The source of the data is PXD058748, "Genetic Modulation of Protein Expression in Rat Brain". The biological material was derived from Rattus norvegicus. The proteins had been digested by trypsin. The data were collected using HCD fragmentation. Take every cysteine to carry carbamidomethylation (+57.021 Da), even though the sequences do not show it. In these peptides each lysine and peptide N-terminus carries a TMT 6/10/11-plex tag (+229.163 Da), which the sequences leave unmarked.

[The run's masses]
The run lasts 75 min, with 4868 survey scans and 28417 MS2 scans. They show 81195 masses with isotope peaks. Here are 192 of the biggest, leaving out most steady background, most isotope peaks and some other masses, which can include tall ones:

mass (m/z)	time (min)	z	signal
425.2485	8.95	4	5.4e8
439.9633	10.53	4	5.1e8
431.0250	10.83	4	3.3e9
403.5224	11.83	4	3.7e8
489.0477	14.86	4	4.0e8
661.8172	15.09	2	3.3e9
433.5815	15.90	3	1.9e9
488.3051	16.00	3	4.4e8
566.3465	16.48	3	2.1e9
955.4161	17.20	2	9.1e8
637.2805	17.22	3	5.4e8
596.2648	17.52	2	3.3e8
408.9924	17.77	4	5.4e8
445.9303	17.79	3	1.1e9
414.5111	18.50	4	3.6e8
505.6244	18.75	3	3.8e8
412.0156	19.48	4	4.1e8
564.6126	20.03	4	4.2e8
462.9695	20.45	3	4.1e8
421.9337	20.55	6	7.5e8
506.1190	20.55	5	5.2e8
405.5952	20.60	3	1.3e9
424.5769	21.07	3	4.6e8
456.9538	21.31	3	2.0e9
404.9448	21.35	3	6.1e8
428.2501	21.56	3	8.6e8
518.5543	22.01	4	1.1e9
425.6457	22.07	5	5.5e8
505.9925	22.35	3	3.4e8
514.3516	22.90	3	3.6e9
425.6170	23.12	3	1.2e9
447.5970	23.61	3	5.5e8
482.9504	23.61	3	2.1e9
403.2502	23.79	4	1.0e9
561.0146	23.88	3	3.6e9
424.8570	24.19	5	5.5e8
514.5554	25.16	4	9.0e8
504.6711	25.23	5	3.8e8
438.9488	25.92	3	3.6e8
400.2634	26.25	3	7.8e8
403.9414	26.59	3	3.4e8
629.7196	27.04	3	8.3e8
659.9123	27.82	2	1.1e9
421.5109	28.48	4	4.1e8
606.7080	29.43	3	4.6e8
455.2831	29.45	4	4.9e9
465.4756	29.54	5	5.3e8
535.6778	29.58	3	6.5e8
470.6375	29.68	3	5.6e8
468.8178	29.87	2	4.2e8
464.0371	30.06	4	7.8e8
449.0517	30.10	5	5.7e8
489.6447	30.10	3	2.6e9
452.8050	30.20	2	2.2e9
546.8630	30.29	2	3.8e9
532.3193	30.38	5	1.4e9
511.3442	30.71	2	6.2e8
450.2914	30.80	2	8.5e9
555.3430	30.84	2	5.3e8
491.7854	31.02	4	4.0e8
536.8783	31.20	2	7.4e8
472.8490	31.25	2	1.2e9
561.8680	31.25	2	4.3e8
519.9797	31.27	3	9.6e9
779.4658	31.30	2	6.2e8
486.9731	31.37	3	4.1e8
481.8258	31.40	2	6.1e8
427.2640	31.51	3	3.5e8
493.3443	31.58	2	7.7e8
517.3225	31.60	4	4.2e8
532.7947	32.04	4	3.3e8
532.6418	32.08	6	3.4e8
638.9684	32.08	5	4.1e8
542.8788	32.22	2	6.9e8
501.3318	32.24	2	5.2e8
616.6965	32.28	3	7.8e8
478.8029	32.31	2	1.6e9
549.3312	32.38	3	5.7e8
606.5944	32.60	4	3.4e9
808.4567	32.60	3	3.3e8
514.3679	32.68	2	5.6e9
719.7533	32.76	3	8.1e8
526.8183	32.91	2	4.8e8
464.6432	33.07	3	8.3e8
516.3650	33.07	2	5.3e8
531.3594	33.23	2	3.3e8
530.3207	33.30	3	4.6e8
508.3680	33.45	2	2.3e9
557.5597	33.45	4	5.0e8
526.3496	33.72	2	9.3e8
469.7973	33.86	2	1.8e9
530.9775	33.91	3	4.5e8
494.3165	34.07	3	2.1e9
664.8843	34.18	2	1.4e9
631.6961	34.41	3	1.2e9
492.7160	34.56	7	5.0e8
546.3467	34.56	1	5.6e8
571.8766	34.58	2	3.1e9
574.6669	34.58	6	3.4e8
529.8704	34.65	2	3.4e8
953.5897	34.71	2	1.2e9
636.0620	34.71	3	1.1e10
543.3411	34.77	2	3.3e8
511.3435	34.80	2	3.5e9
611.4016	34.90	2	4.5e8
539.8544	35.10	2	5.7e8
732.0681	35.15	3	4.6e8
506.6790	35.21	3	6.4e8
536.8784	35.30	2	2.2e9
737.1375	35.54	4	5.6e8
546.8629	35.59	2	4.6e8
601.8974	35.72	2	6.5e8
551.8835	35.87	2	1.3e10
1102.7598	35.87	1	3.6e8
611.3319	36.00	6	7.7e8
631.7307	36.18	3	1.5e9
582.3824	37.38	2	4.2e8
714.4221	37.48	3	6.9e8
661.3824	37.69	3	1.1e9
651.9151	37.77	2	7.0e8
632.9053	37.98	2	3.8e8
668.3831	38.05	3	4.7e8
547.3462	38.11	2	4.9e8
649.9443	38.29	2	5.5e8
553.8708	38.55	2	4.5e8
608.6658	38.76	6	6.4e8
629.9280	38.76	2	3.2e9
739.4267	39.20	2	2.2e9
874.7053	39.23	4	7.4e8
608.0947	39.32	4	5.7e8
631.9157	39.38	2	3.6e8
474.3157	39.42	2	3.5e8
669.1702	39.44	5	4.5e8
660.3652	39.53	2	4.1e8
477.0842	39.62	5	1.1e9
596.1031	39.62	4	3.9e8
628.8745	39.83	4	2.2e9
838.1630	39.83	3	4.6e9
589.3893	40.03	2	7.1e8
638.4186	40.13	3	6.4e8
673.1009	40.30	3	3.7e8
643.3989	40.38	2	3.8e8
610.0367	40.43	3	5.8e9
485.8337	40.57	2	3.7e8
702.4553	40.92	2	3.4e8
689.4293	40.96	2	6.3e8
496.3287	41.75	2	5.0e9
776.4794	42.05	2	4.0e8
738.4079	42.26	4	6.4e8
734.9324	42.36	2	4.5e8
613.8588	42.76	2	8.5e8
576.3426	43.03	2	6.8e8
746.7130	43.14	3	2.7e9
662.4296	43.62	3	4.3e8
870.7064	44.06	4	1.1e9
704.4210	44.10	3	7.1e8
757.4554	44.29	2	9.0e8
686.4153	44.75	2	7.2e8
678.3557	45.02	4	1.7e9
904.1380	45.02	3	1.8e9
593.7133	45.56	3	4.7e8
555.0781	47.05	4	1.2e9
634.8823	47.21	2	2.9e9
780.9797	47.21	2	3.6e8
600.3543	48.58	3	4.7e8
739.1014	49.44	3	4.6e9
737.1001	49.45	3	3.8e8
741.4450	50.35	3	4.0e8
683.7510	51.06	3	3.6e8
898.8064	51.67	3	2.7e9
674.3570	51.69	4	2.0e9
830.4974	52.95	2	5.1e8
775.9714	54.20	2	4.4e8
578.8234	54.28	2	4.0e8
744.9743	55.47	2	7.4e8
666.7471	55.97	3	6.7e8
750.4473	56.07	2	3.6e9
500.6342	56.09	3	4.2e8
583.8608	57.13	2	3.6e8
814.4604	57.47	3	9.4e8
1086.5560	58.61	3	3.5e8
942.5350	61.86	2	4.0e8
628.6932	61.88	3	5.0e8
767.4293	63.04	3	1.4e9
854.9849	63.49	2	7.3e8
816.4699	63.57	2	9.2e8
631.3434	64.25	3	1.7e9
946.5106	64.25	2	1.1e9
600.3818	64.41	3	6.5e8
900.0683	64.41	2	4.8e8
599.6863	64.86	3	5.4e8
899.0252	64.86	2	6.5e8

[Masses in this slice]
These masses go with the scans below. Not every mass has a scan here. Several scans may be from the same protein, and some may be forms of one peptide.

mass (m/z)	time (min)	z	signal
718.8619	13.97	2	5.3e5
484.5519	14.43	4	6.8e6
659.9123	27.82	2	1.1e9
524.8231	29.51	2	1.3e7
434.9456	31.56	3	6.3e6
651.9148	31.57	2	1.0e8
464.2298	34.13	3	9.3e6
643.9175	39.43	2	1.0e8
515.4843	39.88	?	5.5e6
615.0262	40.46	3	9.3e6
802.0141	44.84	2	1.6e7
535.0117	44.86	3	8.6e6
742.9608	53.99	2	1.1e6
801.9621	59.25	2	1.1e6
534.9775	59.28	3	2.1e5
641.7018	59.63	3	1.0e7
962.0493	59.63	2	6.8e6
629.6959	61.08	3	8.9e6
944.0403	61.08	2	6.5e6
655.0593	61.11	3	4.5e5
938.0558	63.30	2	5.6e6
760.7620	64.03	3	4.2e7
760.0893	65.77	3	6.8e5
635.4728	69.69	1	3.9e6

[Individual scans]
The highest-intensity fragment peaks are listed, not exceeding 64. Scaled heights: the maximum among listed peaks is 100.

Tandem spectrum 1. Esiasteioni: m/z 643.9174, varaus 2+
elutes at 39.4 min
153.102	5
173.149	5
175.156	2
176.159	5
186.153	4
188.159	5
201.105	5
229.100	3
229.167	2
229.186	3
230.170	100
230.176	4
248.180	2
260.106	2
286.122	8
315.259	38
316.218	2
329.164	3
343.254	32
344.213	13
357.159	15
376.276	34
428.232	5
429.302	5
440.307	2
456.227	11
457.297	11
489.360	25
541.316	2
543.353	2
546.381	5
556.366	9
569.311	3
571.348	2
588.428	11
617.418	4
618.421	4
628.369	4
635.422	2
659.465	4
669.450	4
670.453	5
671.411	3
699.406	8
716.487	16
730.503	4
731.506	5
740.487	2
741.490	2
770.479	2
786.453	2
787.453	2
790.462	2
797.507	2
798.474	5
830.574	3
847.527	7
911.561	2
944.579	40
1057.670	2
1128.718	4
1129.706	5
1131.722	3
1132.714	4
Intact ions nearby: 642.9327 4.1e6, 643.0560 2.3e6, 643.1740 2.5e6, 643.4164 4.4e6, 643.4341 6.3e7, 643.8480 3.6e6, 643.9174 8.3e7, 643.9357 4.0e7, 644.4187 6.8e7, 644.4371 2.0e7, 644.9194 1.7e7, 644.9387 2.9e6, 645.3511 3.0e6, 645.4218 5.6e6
Possible identities:
1) LPMGAVIK (very high)
From: Amine oxidase [flavin-containing] A (Maoa, P21396)
Peaks accounted for: 201.105 is internal PM-28, 229.100 is internal PM, 230.170 is intact tag, 260.106 is internal MGA, 286.122 is internal PMG, 315.259 is a1, 343.254 is b1, 357.159 is internal PMGA, 376.276 is y1, 440.307 is b2, 456.227 is internal PMGAV, 489.360 is y2, 543.353 is a3, 569.311 is internal PMGAVI, 571.348 is b3, 588.428 is y3, 628.369 is b4, 659.465 is y4, 671.411 is a5, 699.406 is b5, 716.487 is y5, 770.479 is a6, 798.474 is b6, 847.527 is y6, 911.561 is b7, 944.579 is y7

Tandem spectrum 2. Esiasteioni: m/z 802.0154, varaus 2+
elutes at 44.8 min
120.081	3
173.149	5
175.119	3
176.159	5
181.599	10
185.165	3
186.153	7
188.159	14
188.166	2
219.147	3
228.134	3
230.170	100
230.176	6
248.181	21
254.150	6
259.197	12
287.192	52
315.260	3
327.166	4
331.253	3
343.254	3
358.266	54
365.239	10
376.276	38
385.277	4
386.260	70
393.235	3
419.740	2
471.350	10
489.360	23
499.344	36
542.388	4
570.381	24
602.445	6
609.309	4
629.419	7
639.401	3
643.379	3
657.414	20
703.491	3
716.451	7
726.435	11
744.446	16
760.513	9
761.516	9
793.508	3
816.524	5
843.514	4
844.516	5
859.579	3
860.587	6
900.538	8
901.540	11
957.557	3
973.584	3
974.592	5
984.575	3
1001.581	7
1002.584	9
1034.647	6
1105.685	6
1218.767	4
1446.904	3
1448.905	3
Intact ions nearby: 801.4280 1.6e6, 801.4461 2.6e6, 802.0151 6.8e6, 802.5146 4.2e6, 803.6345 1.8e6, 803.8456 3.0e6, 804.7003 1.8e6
Possible identities:
1) GVIASSVGTILK (very high)
From: a variant or close relative of CTP synthase 2 (Ctps2, Q5U2N0)
Peaks accounted for: 230.170 is intact tag, 259.197 is a1, 287.192 is b1, 358.266 is a2, 376.276 is y1, 386.260 is b2, 471.350 is a3, 489.360 is y2, 499.344 is b3, 542.388 is a4, 570.381 is b4, 602.445 is y3, 629.419 is a5, 639.401 is b5-18, 657.414 is b5, 703.491 is y4, 716.451 is a6, 726.435 is b6-18, 744.446 is b6, 760.513 is y5, 793.508 is parent-17^2, 843.514 is b7, 859.579 is y6, 900.538 is b8, 973.584 is a9, 1001.581 is b9

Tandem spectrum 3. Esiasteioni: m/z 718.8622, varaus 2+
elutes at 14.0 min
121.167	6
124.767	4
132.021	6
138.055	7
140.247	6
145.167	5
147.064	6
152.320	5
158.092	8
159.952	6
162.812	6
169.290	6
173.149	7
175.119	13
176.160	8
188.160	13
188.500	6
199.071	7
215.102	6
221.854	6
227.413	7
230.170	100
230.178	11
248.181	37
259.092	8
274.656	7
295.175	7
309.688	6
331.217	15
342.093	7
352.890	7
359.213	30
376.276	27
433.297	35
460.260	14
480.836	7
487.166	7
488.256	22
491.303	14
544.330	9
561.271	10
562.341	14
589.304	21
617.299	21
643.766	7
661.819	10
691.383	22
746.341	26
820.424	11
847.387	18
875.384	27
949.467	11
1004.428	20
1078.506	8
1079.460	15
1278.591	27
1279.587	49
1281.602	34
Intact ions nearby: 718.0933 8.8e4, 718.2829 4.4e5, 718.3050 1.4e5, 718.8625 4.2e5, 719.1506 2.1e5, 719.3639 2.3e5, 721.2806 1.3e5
Possible identities:
1) EEEEEEGK (very high)
From: Secretogranin-1 (Chgb, O35314) (or a close relative)
Peaks accounted for: 230.170 is intact tag, 331.217 is a1, 359.213 is b1, 376.276 is y1, 433.297 is y2, 460.260 is a2, 488.256 is b2, 544.330 is y3-18, 562.341 is y3, 589.304 is a3, 617.299 is b3, 691.383 is y4, 746.341 is b4, 820.424 is y5, 847.387 is a5, 875.384 is b5, 949.467 is y6, 1004.428 is b6, 1078.506 is y7

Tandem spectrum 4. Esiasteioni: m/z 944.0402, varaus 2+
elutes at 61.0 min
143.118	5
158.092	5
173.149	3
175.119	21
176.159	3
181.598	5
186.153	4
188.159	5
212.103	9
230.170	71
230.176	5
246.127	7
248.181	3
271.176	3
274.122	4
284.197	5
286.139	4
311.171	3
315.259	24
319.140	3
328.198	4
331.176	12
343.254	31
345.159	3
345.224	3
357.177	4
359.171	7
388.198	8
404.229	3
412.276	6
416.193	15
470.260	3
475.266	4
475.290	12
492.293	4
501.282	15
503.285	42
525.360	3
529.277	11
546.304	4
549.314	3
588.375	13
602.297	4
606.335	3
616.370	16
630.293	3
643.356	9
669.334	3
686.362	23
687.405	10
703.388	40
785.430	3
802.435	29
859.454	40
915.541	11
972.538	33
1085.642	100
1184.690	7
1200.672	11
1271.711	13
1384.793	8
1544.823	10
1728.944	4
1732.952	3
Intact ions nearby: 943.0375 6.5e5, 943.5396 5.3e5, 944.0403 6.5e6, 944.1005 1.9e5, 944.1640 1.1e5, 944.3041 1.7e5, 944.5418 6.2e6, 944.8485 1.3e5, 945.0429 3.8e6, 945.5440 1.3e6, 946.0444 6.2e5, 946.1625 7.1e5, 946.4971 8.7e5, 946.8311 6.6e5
Possible identities:
1) LCLADGILVPGGFGIR (very high)
From: CTP synthase 2 (Ctps2, Q5U2N0)
Peaks accounted for: 158.092 is y1-17, 175.119 is y1, 212.103 is internal PGG, 230.170 is intact tag, 246.127 is internal CL-28, 271.176 is y2-17, 274.122 is internal CL, 284.197 is internal GIL, 286.139 is internal DGI, 311.171 is internal VPGG, 315.259 is a1, 319.140 is internal GGFG, 328.198 is y3-17, 343.254 is b1, 345.159 is internal CLA, 345.224 is y3, 357.177 is internal LADG, 359.171 is internal PGGF, 416.193 is internal PGGFG, 475.266 is y4-17, 475.290 is a2, 492.293 is y4, 503.285 is b2, 529.277 is internal PGGFGI, 549.314 is y5, 588.375 is a3, 606.335 is y6, 616.370 is b3, 686.362 is y7-17, 687.405 is b4, 703.388 is y7, 785.430 is y8-17, 802.435 is b5, 859.454 is b6, 915.541 is y9, 972.538 is b7, 1184.690 is b9, 1200.672 is y12, 1271.711 is y13, 1384.793 is y14, 1544.823 is y15

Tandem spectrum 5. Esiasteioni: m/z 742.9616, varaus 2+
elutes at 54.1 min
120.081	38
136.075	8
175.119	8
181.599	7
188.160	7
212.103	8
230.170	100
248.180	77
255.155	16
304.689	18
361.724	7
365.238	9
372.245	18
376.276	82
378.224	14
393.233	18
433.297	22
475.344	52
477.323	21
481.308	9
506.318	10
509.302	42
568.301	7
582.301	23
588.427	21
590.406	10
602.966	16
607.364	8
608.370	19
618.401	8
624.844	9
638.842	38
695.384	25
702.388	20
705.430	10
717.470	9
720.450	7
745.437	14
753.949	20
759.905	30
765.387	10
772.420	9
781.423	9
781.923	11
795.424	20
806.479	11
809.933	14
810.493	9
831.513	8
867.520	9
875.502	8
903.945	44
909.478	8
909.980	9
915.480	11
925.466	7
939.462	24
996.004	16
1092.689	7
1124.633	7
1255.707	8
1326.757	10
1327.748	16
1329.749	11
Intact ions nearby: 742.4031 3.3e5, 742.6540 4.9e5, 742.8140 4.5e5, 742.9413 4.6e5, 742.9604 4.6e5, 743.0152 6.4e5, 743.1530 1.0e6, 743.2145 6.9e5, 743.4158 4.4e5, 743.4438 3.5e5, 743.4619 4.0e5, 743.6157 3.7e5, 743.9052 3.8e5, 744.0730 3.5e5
Possible identities:
1) YITLFIEK (very high)
From: STAM-binding protein (Stambp, Q8R424)
Peaks accounted for: 120.081 is immonium F, 136.075 is immonium Y, 230.170 is intact tag, 365.238 is a1, 376.276 is y1, 393.233 is b1, 506.318 is b2, 607.364 is b3, 618.401 is y3, 720.450 is b4, 867.520 is b5, 1092.689 is y7

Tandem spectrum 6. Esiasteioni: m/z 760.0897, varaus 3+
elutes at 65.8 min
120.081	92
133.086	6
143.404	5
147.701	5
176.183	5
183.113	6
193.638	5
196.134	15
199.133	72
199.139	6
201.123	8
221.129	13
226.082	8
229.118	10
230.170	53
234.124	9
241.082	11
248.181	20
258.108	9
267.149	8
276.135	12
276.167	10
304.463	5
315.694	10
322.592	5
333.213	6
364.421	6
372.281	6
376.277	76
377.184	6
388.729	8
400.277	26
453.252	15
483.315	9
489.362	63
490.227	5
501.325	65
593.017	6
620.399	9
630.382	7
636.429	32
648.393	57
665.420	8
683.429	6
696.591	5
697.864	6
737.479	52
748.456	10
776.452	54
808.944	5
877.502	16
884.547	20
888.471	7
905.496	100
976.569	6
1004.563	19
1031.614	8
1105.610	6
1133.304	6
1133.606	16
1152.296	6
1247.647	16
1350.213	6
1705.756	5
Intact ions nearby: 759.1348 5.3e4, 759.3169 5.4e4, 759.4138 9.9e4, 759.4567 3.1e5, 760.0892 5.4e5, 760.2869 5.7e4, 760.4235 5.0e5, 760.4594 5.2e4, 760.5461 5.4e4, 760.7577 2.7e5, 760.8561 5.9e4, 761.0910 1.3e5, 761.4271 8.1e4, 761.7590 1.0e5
Possible identities:
1) GLTFQEVENFFTFLK (very high)
From: Calcium uptake protein 1, mitochondrial (Micu1, A0A0G2K0T5)
Peaks accounted for: 120.081 is immonium F, 201.123 is internal EV-28, 229.118 is internal EV, 230.170 is intact tag, 258.108 is internal QE, 276.135 is internal FQ, 372.281 is a2, 376.277 is y1, 377.184 is internal TFQ, 400.277 is b2, 483.315 is b3-18, 489.362 is y2, 490.227 is internal VENF, 501.325 is b3, 620.399 is a4, 630.382 is b4-18, 636.429 is y3, 648.393 is b4, 737.479 is y4, 748.456 is a5, 776.452 is b5, 877.502 is a6, 884.547 is y5, 888.471 is b6-17, 905.496 is b6, 976.569 is a7, 1004.563 is b7, 1031.614 is y6, 1105.610 is a8, 1133.606 is b8, 1247.647 is b9

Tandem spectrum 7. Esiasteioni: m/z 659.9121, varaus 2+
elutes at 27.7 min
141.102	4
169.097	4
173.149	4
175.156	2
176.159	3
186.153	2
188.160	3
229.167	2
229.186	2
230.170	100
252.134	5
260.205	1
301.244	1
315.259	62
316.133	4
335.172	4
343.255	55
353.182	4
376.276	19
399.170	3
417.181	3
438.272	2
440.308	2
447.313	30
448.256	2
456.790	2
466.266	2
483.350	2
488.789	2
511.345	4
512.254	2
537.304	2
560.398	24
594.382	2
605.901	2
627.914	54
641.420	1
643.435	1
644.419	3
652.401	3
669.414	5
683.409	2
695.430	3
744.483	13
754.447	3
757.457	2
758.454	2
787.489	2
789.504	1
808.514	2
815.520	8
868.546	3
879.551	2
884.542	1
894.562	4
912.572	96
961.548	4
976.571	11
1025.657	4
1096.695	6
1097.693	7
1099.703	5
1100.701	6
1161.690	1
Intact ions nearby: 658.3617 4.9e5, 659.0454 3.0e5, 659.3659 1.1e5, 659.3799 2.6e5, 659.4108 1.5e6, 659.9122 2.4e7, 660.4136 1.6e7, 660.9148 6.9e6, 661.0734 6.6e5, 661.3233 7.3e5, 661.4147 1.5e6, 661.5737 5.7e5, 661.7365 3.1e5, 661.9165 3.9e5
Possible identities:
1) IPAM(ox)TIAK (very high)
From: 60 kDa heat shock protein, mitochondrial (Hspd1, P63039)
Peaks accounted for: 230.170 is intact tag, 315.259 is a1, 316.133 is internal PAM(ox), 343.255 is b1, 376.276 is y1, 417.181 is internal PAM(ox)T, 440.308 is b2, 447.313 is y2, 456.790 is y7-64^2, 483.350 is a3, 488.789 is y7^2, 511.345 is b3, 560.398 is y3, 594.382 is b4-64, 627.914 is parent-64^2, 643.435 is y4-18, 644.419 is y4-17, 695.430 is b5-64, 744.483 is y5-64, 808.514 is b6-64, 815.520 is y6-64, 879.551 is b7-64, 912.572 is y7-64, 976.571 is y7

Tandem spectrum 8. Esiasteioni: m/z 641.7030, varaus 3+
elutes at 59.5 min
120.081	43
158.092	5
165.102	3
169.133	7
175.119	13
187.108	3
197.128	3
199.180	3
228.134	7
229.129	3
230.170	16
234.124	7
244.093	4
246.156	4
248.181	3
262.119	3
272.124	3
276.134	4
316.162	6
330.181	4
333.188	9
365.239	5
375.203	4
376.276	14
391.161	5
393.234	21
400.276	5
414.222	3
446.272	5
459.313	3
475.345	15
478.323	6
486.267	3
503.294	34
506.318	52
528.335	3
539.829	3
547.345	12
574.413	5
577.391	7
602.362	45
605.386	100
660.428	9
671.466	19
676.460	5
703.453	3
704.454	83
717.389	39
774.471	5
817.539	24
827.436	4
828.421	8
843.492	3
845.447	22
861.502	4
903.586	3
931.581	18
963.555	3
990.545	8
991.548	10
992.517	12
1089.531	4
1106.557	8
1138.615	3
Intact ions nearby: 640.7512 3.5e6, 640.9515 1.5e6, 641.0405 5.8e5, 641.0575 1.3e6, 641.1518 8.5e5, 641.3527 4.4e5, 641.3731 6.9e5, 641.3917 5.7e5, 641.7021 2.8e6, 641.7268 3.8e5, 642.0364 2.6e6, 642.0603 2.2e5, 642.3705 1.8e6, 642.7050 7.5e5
Possible identities:
1) YLVVLNFQDVGLSAR (very high)
From: Amino acid transporter heavy chain SLC3A2 (Slc3a2, Q794F9)
Peaks accounted for: 120.081 is immonium F, 158.092 is y1-17, 175.119 is y1, 228.134 is internal LN, 229.129 is y2-17, 230.170 is intact tag, 234.124 is internal NF-28, 244.093 is internal QD, 246.156 is y2, 262.119 is internal NF, 272.124 is internal DVG, 276.134 is internal FQ, 316.162 is y3-17, 333.188 is y3, 365.239 is a1, 375.203 is internal LNF, 391.161 is internal FQD, 393.234 is b1, 414.222 is y8-18^2, 446.272 is y4, 478.323 is a2, 486.267 is y5-17, 503.294 is y5, 506.318 is b2, 577.391 is a3, 602.362 is y6, 605.386 is b3, 676.460 is a4, 704.454 is b4, 717.389 is y7, 817.539 is b5, 827.436 is y8-18, 828.421 is y8-17, 845.447 is y8, 903.586 is a6, 931.581 is b6, 992.517 is y9, 1089.531 is y10-17, 1106.557 is y10

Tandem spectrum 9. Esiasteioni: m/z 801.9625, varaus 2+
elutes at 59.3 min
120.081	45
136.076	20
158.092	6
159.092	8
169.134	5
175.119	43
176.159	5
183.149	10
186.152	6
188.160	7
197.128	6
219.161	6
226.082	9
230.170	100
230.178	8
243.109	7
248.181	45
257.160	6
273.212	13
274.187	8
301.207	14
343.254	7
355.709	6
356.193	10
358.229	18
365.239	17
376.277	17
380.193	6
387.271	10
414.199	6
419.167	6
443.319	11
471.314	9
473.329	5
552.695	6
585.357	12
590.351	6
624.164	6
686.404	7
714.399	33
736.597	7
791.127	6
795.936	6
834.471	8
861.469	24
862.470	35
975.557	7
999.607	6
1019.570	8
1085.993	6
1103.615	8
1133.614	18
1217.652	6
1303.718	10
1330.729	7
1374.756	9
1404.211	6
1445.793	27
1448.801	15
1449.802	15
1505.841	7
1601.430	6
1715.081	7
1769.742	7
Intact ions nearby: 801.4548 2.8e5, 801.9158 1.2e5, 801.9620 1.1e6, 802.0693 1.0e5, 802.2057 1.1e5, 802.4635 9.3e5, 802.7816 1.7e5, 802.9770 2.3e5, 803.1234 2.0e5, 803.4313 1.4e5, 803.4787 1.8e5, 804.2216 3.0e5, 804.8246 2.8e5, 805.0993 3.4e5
Possible identities:
1) AGLNEFIQNLVR (very high)
From: Serine/threonine-protein kinase Sgk3 (Sgk3, Q8R4V0)
Peaks accounted for: 120.081 is immonium F, 158.092 is y1-17, 175.119 is y1, 230.170 is intact tag, 257.160 is y2-17, 273.212 is a1, 274.187 is y2, 301.207 is b1, 356.193 is internal IQN, 358.229 is b2, 387.271 is y3, 414.199 is internal GLNE, 443.319 is a3, 471.314 is b3, 585.357 is b4, 686.404 is a5, 714.399 is b5, 861.469 is b6

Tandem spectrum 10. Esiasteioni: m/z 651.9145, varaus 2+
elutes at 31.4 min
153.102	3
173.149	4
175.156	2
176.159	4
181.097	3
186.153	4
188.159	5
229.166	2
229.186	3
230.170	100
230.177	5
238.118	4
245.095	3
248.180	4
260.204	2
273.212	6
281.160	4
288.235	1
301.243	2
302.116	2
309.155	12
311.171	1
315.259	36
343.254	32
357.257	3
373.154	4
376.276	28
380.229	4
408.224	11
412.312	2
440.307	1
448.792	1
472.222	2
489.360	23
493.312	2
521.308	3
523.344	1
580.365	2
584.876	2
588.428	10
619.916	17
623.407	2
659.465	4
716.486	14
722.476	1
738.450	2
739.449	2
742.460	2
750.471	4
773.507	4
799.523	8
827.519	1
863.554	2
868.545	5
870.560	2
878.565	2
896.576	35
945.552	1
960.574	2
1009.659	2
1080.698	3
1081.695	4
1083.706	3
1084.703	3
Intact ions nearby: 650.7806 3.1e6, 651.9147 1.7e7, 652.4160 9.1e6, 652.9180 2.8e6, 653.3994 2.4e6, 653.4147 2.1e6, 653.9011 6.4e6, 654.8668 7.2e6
Compared with scan 1, the neutral mass is about 15.99 Da heavier. Recurring here: scan 1's b1, b2, y1, y2, y3, y4 and y5. Moved by the same mass: that scan's y7 to 960.574.
Possible identities:
1) LPM(ox)GAVIK (very high)
From: Amine oxidase [flavin-containing] A (Maoa, P21396)
Peaks accounted for: 230.170 is intact tag, 302.116 is internal PM(ox)G, 315.259 is a1, 343.254 is b1, 373.154 is internal PM(ox)GA, 376.276 is y1, 412.312 is a2, 440.307 is b2, 472.222 is internal PM(ox)GAV, 489.360 is y2, 523.344 is b3-64, 580.365 is b4-64, 588.428 is y3, 619.916 is parent-64^2, 659.465 is y4, 716.486 is y5, 750.471 is b6-64, 799.523 is y6-64, 863.554 is b7-64, 896.576 is y7-64, 960.574 is y7

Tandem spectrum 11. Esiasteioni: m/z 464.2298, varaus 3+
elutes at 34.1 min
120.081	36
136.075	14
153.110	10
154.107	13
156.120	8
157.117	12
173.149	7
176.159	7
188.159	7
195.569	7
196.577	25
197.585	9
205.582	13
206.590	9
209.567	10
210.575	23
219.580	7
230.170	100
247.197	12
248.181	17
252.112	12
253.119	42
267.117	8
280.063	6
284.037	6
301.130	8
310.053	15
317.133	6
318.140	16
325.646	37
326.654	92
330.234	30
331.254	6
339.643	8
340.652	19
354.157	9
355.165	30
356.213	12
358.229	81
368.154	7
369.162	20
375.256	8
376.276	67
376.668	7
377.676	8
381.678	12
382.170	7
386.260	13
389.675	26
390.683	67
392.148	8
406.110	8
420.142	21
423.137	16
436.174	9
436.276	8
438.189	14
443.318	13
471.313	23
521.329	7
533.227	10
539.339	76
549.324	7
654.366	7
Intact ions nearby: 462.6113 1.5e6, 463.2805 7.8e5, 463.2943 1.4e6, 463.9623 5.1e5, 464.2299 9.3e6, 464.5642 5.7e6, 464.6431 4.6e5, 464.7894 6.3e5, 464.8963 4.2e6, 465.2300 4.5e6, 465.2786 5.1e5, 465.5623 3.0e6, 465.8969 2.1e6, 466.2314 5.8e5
Possible identities:
1) DCTMDYK (very low)
From: Serine/threonine-protein kinase Sgk3 (Sgk3, Q8R4V0), if the peptide is right
Peaks accounted for: 136.075 is immonium Y, 230.170 is intact tag, 376.276 is y1, 521.329 is y2-18, 539.339 is y2, 654.366 is y3

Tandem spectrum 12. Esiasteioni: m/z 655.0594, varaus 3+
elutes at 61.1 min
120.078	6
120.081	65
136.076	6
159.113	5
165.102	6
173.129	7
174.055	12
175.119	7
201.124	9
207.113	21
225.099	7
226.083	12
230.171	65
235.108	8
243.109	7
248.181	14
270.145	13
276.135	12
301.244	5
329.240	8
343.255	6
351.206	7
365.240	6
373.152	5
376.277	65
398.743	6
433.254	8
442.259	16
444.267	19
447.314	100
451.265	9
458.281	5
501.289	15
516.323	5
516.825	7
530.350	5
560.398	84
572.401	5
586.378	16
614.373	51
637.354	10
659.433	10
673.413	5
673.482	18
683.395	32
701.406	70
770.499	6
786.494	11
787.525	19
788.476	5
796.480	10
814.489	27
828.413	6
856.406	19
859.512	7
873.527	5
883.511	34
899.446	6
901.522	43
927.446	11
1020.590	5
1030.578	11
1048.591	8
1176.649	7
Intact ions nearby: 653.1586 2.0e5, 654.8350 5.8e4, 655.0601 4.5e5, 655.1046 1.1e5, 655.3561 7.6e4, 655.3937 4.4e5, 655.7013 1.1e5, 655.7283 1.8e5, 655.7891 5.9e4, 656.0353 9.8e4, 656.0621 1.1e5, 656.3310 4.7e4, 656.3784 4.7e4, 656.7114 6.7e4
Possible identities:
1) VDGISISFQNLLAK (very high)
From: AP-3 complex subunit delta-1 (Ap3d1, F7F0K5)
Peaks accounted for: 120.081 is immonium F, 173.129 is internal IS-28, 201.124 is internal IS, 207.113 is internal SF-28, 230.171 is intact tag, 235.108 is internal SF, 243.109 is internal QN, 276.135 is internal FQ, 301.244 is a1, 329.240 is b1, 376.277 is y1, 444.267 is b2, 447.314 is y2, 501.289 is b3, 560.398 is y3, 586.378 is a4, 614.373 is b4, 673.413 is a5, 673.482 is y4, 683.395 is b5-18, 701.406 is b5, 770.499 is y5-17, 786.494 is a6, 787.525 is y5, 796.480 is b6-18, 814.489 is b6, 873.527 is a7, 883.511 is b7-18, 901.522 is b7, 1020.590 is a8, 1030.578 is b8-18, 1048.591 is b8, 1176.649 is b9

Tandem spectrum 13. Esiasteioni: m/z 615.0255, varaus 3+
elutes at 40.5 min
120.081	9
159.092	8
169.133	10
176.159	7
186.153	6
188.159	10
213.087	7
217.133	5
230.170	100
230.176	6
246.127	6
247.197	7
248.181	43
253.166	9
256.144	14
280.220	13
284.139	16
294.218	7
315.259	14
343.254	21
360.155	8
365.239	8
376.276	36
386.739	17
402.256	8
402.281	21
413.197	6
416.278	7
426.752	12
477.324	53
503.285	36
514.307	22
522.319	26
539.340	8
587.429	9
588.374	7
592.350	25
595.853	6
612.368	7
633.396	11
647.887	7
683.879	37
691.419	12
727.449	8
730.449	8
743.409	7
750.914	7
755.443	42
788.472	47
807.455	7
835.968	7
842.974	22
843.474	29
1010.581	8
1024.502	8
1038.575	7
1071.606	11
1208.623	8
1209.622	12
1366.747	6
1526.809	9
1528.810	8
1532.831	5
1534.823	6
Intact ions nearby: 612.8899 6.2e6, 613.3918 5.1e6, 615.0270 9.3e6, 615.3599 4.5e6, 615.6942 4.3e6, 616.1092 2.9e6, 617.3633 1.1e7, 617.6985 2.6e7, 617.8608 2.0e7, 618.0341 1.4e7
Possible identities:
1) LCLRPWPVDTK (very high)
From: RCG45481, isoform CRA_a (Asb6, A6JU06)
Peaks accounted for: 159.092 is immonium W, 230.170 is intact tag, 256.144 is internal PW-28, 284.139 is internal PW, 315.259 is a1, 343.254 is b1, 376.276 is y1, 386.739 is b4^2, 426.752 is b5-17^2, 477.324 is y2, 503.285 is b2, 588.374 is a3, 592.350 is y3, 683.879 is b9^2, 691.419 is y4, 750.914 is y10^2, 755.443 is b4-17, 788.472 is y5, 1038.575 is b6-17, 1071.606 is y7, 1366.747 is b9

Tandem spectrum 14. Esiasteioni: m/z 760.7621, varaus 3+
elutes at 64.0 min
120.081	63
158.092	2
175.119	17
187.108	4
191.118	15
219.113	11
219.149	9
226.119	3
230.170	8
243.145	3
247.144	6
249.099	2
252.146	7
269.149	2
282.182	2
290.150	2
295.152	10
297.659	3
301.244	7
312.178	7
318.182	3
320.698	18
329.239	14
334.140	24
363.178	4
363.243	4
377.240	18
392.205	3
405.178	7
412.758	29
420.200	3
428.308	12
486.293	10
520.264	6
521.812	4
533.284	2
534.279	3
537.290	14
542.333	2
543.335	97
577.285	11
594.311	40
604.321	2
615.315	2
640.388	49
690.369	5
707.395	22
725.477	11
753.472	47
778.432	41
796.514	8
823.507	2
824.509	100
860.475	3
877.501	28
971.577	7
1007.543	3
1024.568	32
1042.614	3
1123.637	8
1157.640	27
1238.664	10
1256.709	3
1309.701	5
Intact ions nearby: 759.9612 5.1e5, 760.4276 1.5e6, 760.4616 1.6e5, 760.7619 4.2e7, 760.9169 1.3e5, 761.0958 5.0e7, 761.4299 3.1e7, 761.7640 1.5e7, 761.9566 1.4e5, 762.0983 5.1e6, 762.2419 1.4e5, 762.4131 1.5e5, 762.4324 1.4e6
Possible identities:
1) VVDPLAFADVFVALGPQHR (very high)
From: Hyaluronan and proteoglycan link protein 4 (Hapln4, A0ABK0LGA2)
Peaks accounted for: 120.081 is immonium F, 158.092 is y1-17, 175.119 is y1, 191.118 is internal AF-28, 219.113 is internal AF, 219.149 is internal VF-28, 226.119 is internal PQ, 230.170 is intact tag, 247.144 is internal VF, 269.149 is y4^2, 282.182 is internal PLA, 290.150 is internal AFA, 295.152 is y2-17, 297.659 is y5^2, 301.244 is a1, 312.178 is y2, 318.182 is internal FVA, 329.239 is b1, 334.140 is internal FAD, 363.178 is internal PQH, 405.178 is internal AFAD, 420.200 is internal GPQH, 428.308 is b2, 520.264 is y4-17, 537.290 is y4, 543.335 is b3, 577.285 is y5-17, 594.311 is y5, 615.315 is internal PLAFAD, 640.388 is b4, 690.369 is y6-17, 707.395 is y6, 725.477 is a5, 753.472 is b5, 778.432 is y7, 796.514 is a6, 824.509 is b6, 860.475 is y8-17, 877.501 is y8, 971.577 is b7, 1007.543 is y9-17, 1024.568 is y9, 1042.614 is b8, 1123.637 is y10, 1157.640 is b9, 1238.664 is y11, 1256.709 is b10, 1309.701 is y12

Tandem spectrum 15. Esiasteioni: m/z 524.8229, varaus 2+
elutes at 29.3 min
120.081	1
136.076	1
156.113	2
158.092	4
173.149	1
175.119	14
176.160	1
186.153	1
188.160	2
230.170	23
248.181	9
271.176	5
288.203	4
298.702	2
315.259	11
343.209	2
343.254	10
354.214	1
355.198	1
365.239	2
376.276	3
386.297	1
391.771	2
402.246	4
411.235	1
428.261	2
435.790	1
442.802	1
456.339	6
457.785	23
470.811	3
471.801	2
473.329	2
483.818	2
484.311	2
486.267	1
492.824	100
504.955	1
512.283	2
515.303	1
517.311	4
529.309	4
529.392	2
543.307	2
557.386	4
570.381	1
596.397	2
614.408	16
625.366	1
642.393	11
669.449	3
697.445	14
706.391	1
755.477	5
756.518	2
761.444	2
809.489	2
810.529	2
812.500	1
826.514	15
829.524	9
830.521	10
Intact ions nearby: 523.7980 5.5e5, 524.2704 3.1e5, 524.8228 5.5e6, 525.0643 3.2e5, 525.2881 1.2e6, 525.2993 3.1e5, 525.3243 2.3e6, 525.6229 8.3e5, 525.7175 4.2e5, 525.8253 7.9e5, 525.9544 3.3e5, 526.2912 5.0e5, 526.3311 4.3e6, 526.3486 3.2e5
Possible identities:
1) ILTGM(ox)LR (very high)
From: Vesicle transport through interaction with t-SNAREs homolog 1A (Vti1a, Q9JI51)
Peaks accounted for: 158.092 is y1-17, 175.119 is y1, 230.170 is intact tag, 271.176 is y2-17, 288.203 is y2, 315.259 is a1, 343.254 is b1, 428.261 is y4-64, 456.339 is b2, 492.824 is parent-64^2, 529.309 is y5-64, 529.392 is a3, 557.386 is b3, 596.397 is b4-18, 614.408 is b4, 642.393 is y6-64, 697.445 is b5-64, 706.391 is y6, 761.444 is b5, 810.529 is b6-64

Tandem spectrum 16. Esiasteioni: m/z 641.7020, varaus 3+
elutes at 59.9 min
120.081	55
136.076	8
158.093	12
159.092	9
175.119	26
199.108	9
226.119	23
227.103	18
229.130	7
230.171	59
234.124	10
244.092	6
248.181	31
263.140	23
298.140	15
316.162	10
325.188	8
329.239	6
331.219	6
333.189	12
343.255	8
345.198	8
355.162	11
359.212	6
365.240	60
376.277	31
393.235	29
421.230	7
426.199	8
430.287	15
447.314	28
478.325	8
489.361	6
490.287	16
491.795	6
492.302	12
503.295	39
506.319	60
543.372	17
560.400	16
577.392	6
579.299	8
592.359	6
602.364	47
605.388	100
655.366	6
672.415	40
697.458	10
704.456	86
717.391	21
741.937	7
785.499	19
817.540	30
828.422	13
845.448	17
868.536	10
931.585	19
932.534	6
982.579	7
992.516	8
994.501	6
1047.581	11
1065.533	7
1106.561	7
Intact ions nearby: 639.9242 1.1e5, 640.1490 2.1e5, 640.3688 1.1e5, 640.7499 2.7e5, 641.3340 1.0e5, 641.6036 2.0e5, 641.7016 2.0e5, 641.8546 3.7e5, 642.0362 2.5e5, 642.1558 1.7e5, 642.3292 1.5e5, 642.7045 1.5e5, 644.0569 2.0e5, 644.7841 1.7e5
The same precursor as scan 8 and at about the same time. The peaks in common include scan 8's y1, y3, y5, y6, y7, y8, y9 and y10.
Possible identities:
1) YLVVLNFQDVGLSAR (very high)
From: Amino acid transporter heavy chain SLC3A2 (Slc3a2, Q794F9)
Peaks accounted for: 120.081 is immonium F, 136.076 is immonium Y, 158.093 is y1-17, 175.119 is y1, 229.130 is y2-17, 230.171 is intact tag, 244.092 is internal QD, 316.162 is y3-17, 333.189 is y3, 365.240 is a1, 393.235 is b1, 478.325 is a2, 503.295 is y5, 506.319 is b2, 577.392 is a3, 602.364 is y6, 605.388 is b3, 704.456 is b4, 717.391 is y7, 817.540 is b5, 828.422 is y8-17, 845.448 is y8, 931.585 is b6, 992.516 is y9, 1106.561 is y10

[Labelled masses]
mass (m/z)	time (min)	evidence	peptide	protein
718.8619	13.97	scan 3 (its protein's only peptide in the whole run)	EEEEEEGK	Chgb (or a close relative) (rests on one peptide)
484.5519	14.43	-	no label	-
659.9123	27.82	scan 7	IPAM(ox)TIAK	Hspd1
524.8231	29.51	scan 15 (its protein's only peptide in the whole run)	ILTGM(ox)LR	Vti1a (rests on one peptide)
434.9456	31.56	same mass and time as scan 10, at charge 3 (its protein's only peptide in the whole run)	LPM(ox)GAVIK	Maoa (rests on one peptide)
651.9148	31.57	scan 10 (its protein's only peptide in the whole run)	LPM(ox)GAVIK	Maoa (rests on one peptide)
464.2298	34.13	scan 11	DCTMDYK (only a guess)	Sgk3, if the peptide is right
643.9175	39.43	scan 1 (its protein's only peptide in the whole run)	LPMGAVIK	Maoa (rests on one peptide)
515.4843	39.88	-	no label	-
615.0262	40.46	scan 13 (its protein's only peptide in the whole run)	LCLRPWPVDTK	Asb6 (rests on one peptide)
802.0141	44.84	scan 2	GVIASSVGTILK	a variant or close relative of Ctps2
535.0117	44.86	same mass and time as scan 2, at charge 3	GVIASSVGTILK	a variant or close relative of Ctps2
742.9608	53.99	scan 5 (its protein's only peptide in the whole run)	YITLFIEK	Stambp (rests on one peptide)
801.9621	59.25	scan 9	AGLNEFIQNLVR	Sgk3
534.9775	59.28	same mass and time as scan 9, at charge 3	AGLNEFIQNLVR	Sgk3
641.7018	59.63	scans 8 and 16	YLVVLNFQDVGLSAR	Slc3a2
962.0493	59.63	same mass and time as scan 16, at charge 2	YLVVLNFQDVGLSAR	Slc3a2
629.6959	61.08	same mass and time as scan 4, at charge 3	LCLADGILVPGGFGIR	Ctps2
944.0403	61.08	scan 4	LCLADGILVPGGFGIR	Ctps2
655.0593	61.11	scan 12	VDGISISFQNLLAK	Ap3d1
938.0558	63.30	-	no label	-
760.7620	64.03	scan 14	VVDPLAFADVFVALGPQHR	Hapln4
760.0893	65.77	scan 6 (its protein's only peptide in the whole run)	GLTFQEVENFFTFLK	Micu1 (rests on one peptide)
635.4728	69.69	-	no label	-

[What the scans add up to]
- Scans 2 and 4: 2 peptides of CTP synthase 2 (Ctps2, Q5U2N0) or of its close relatives.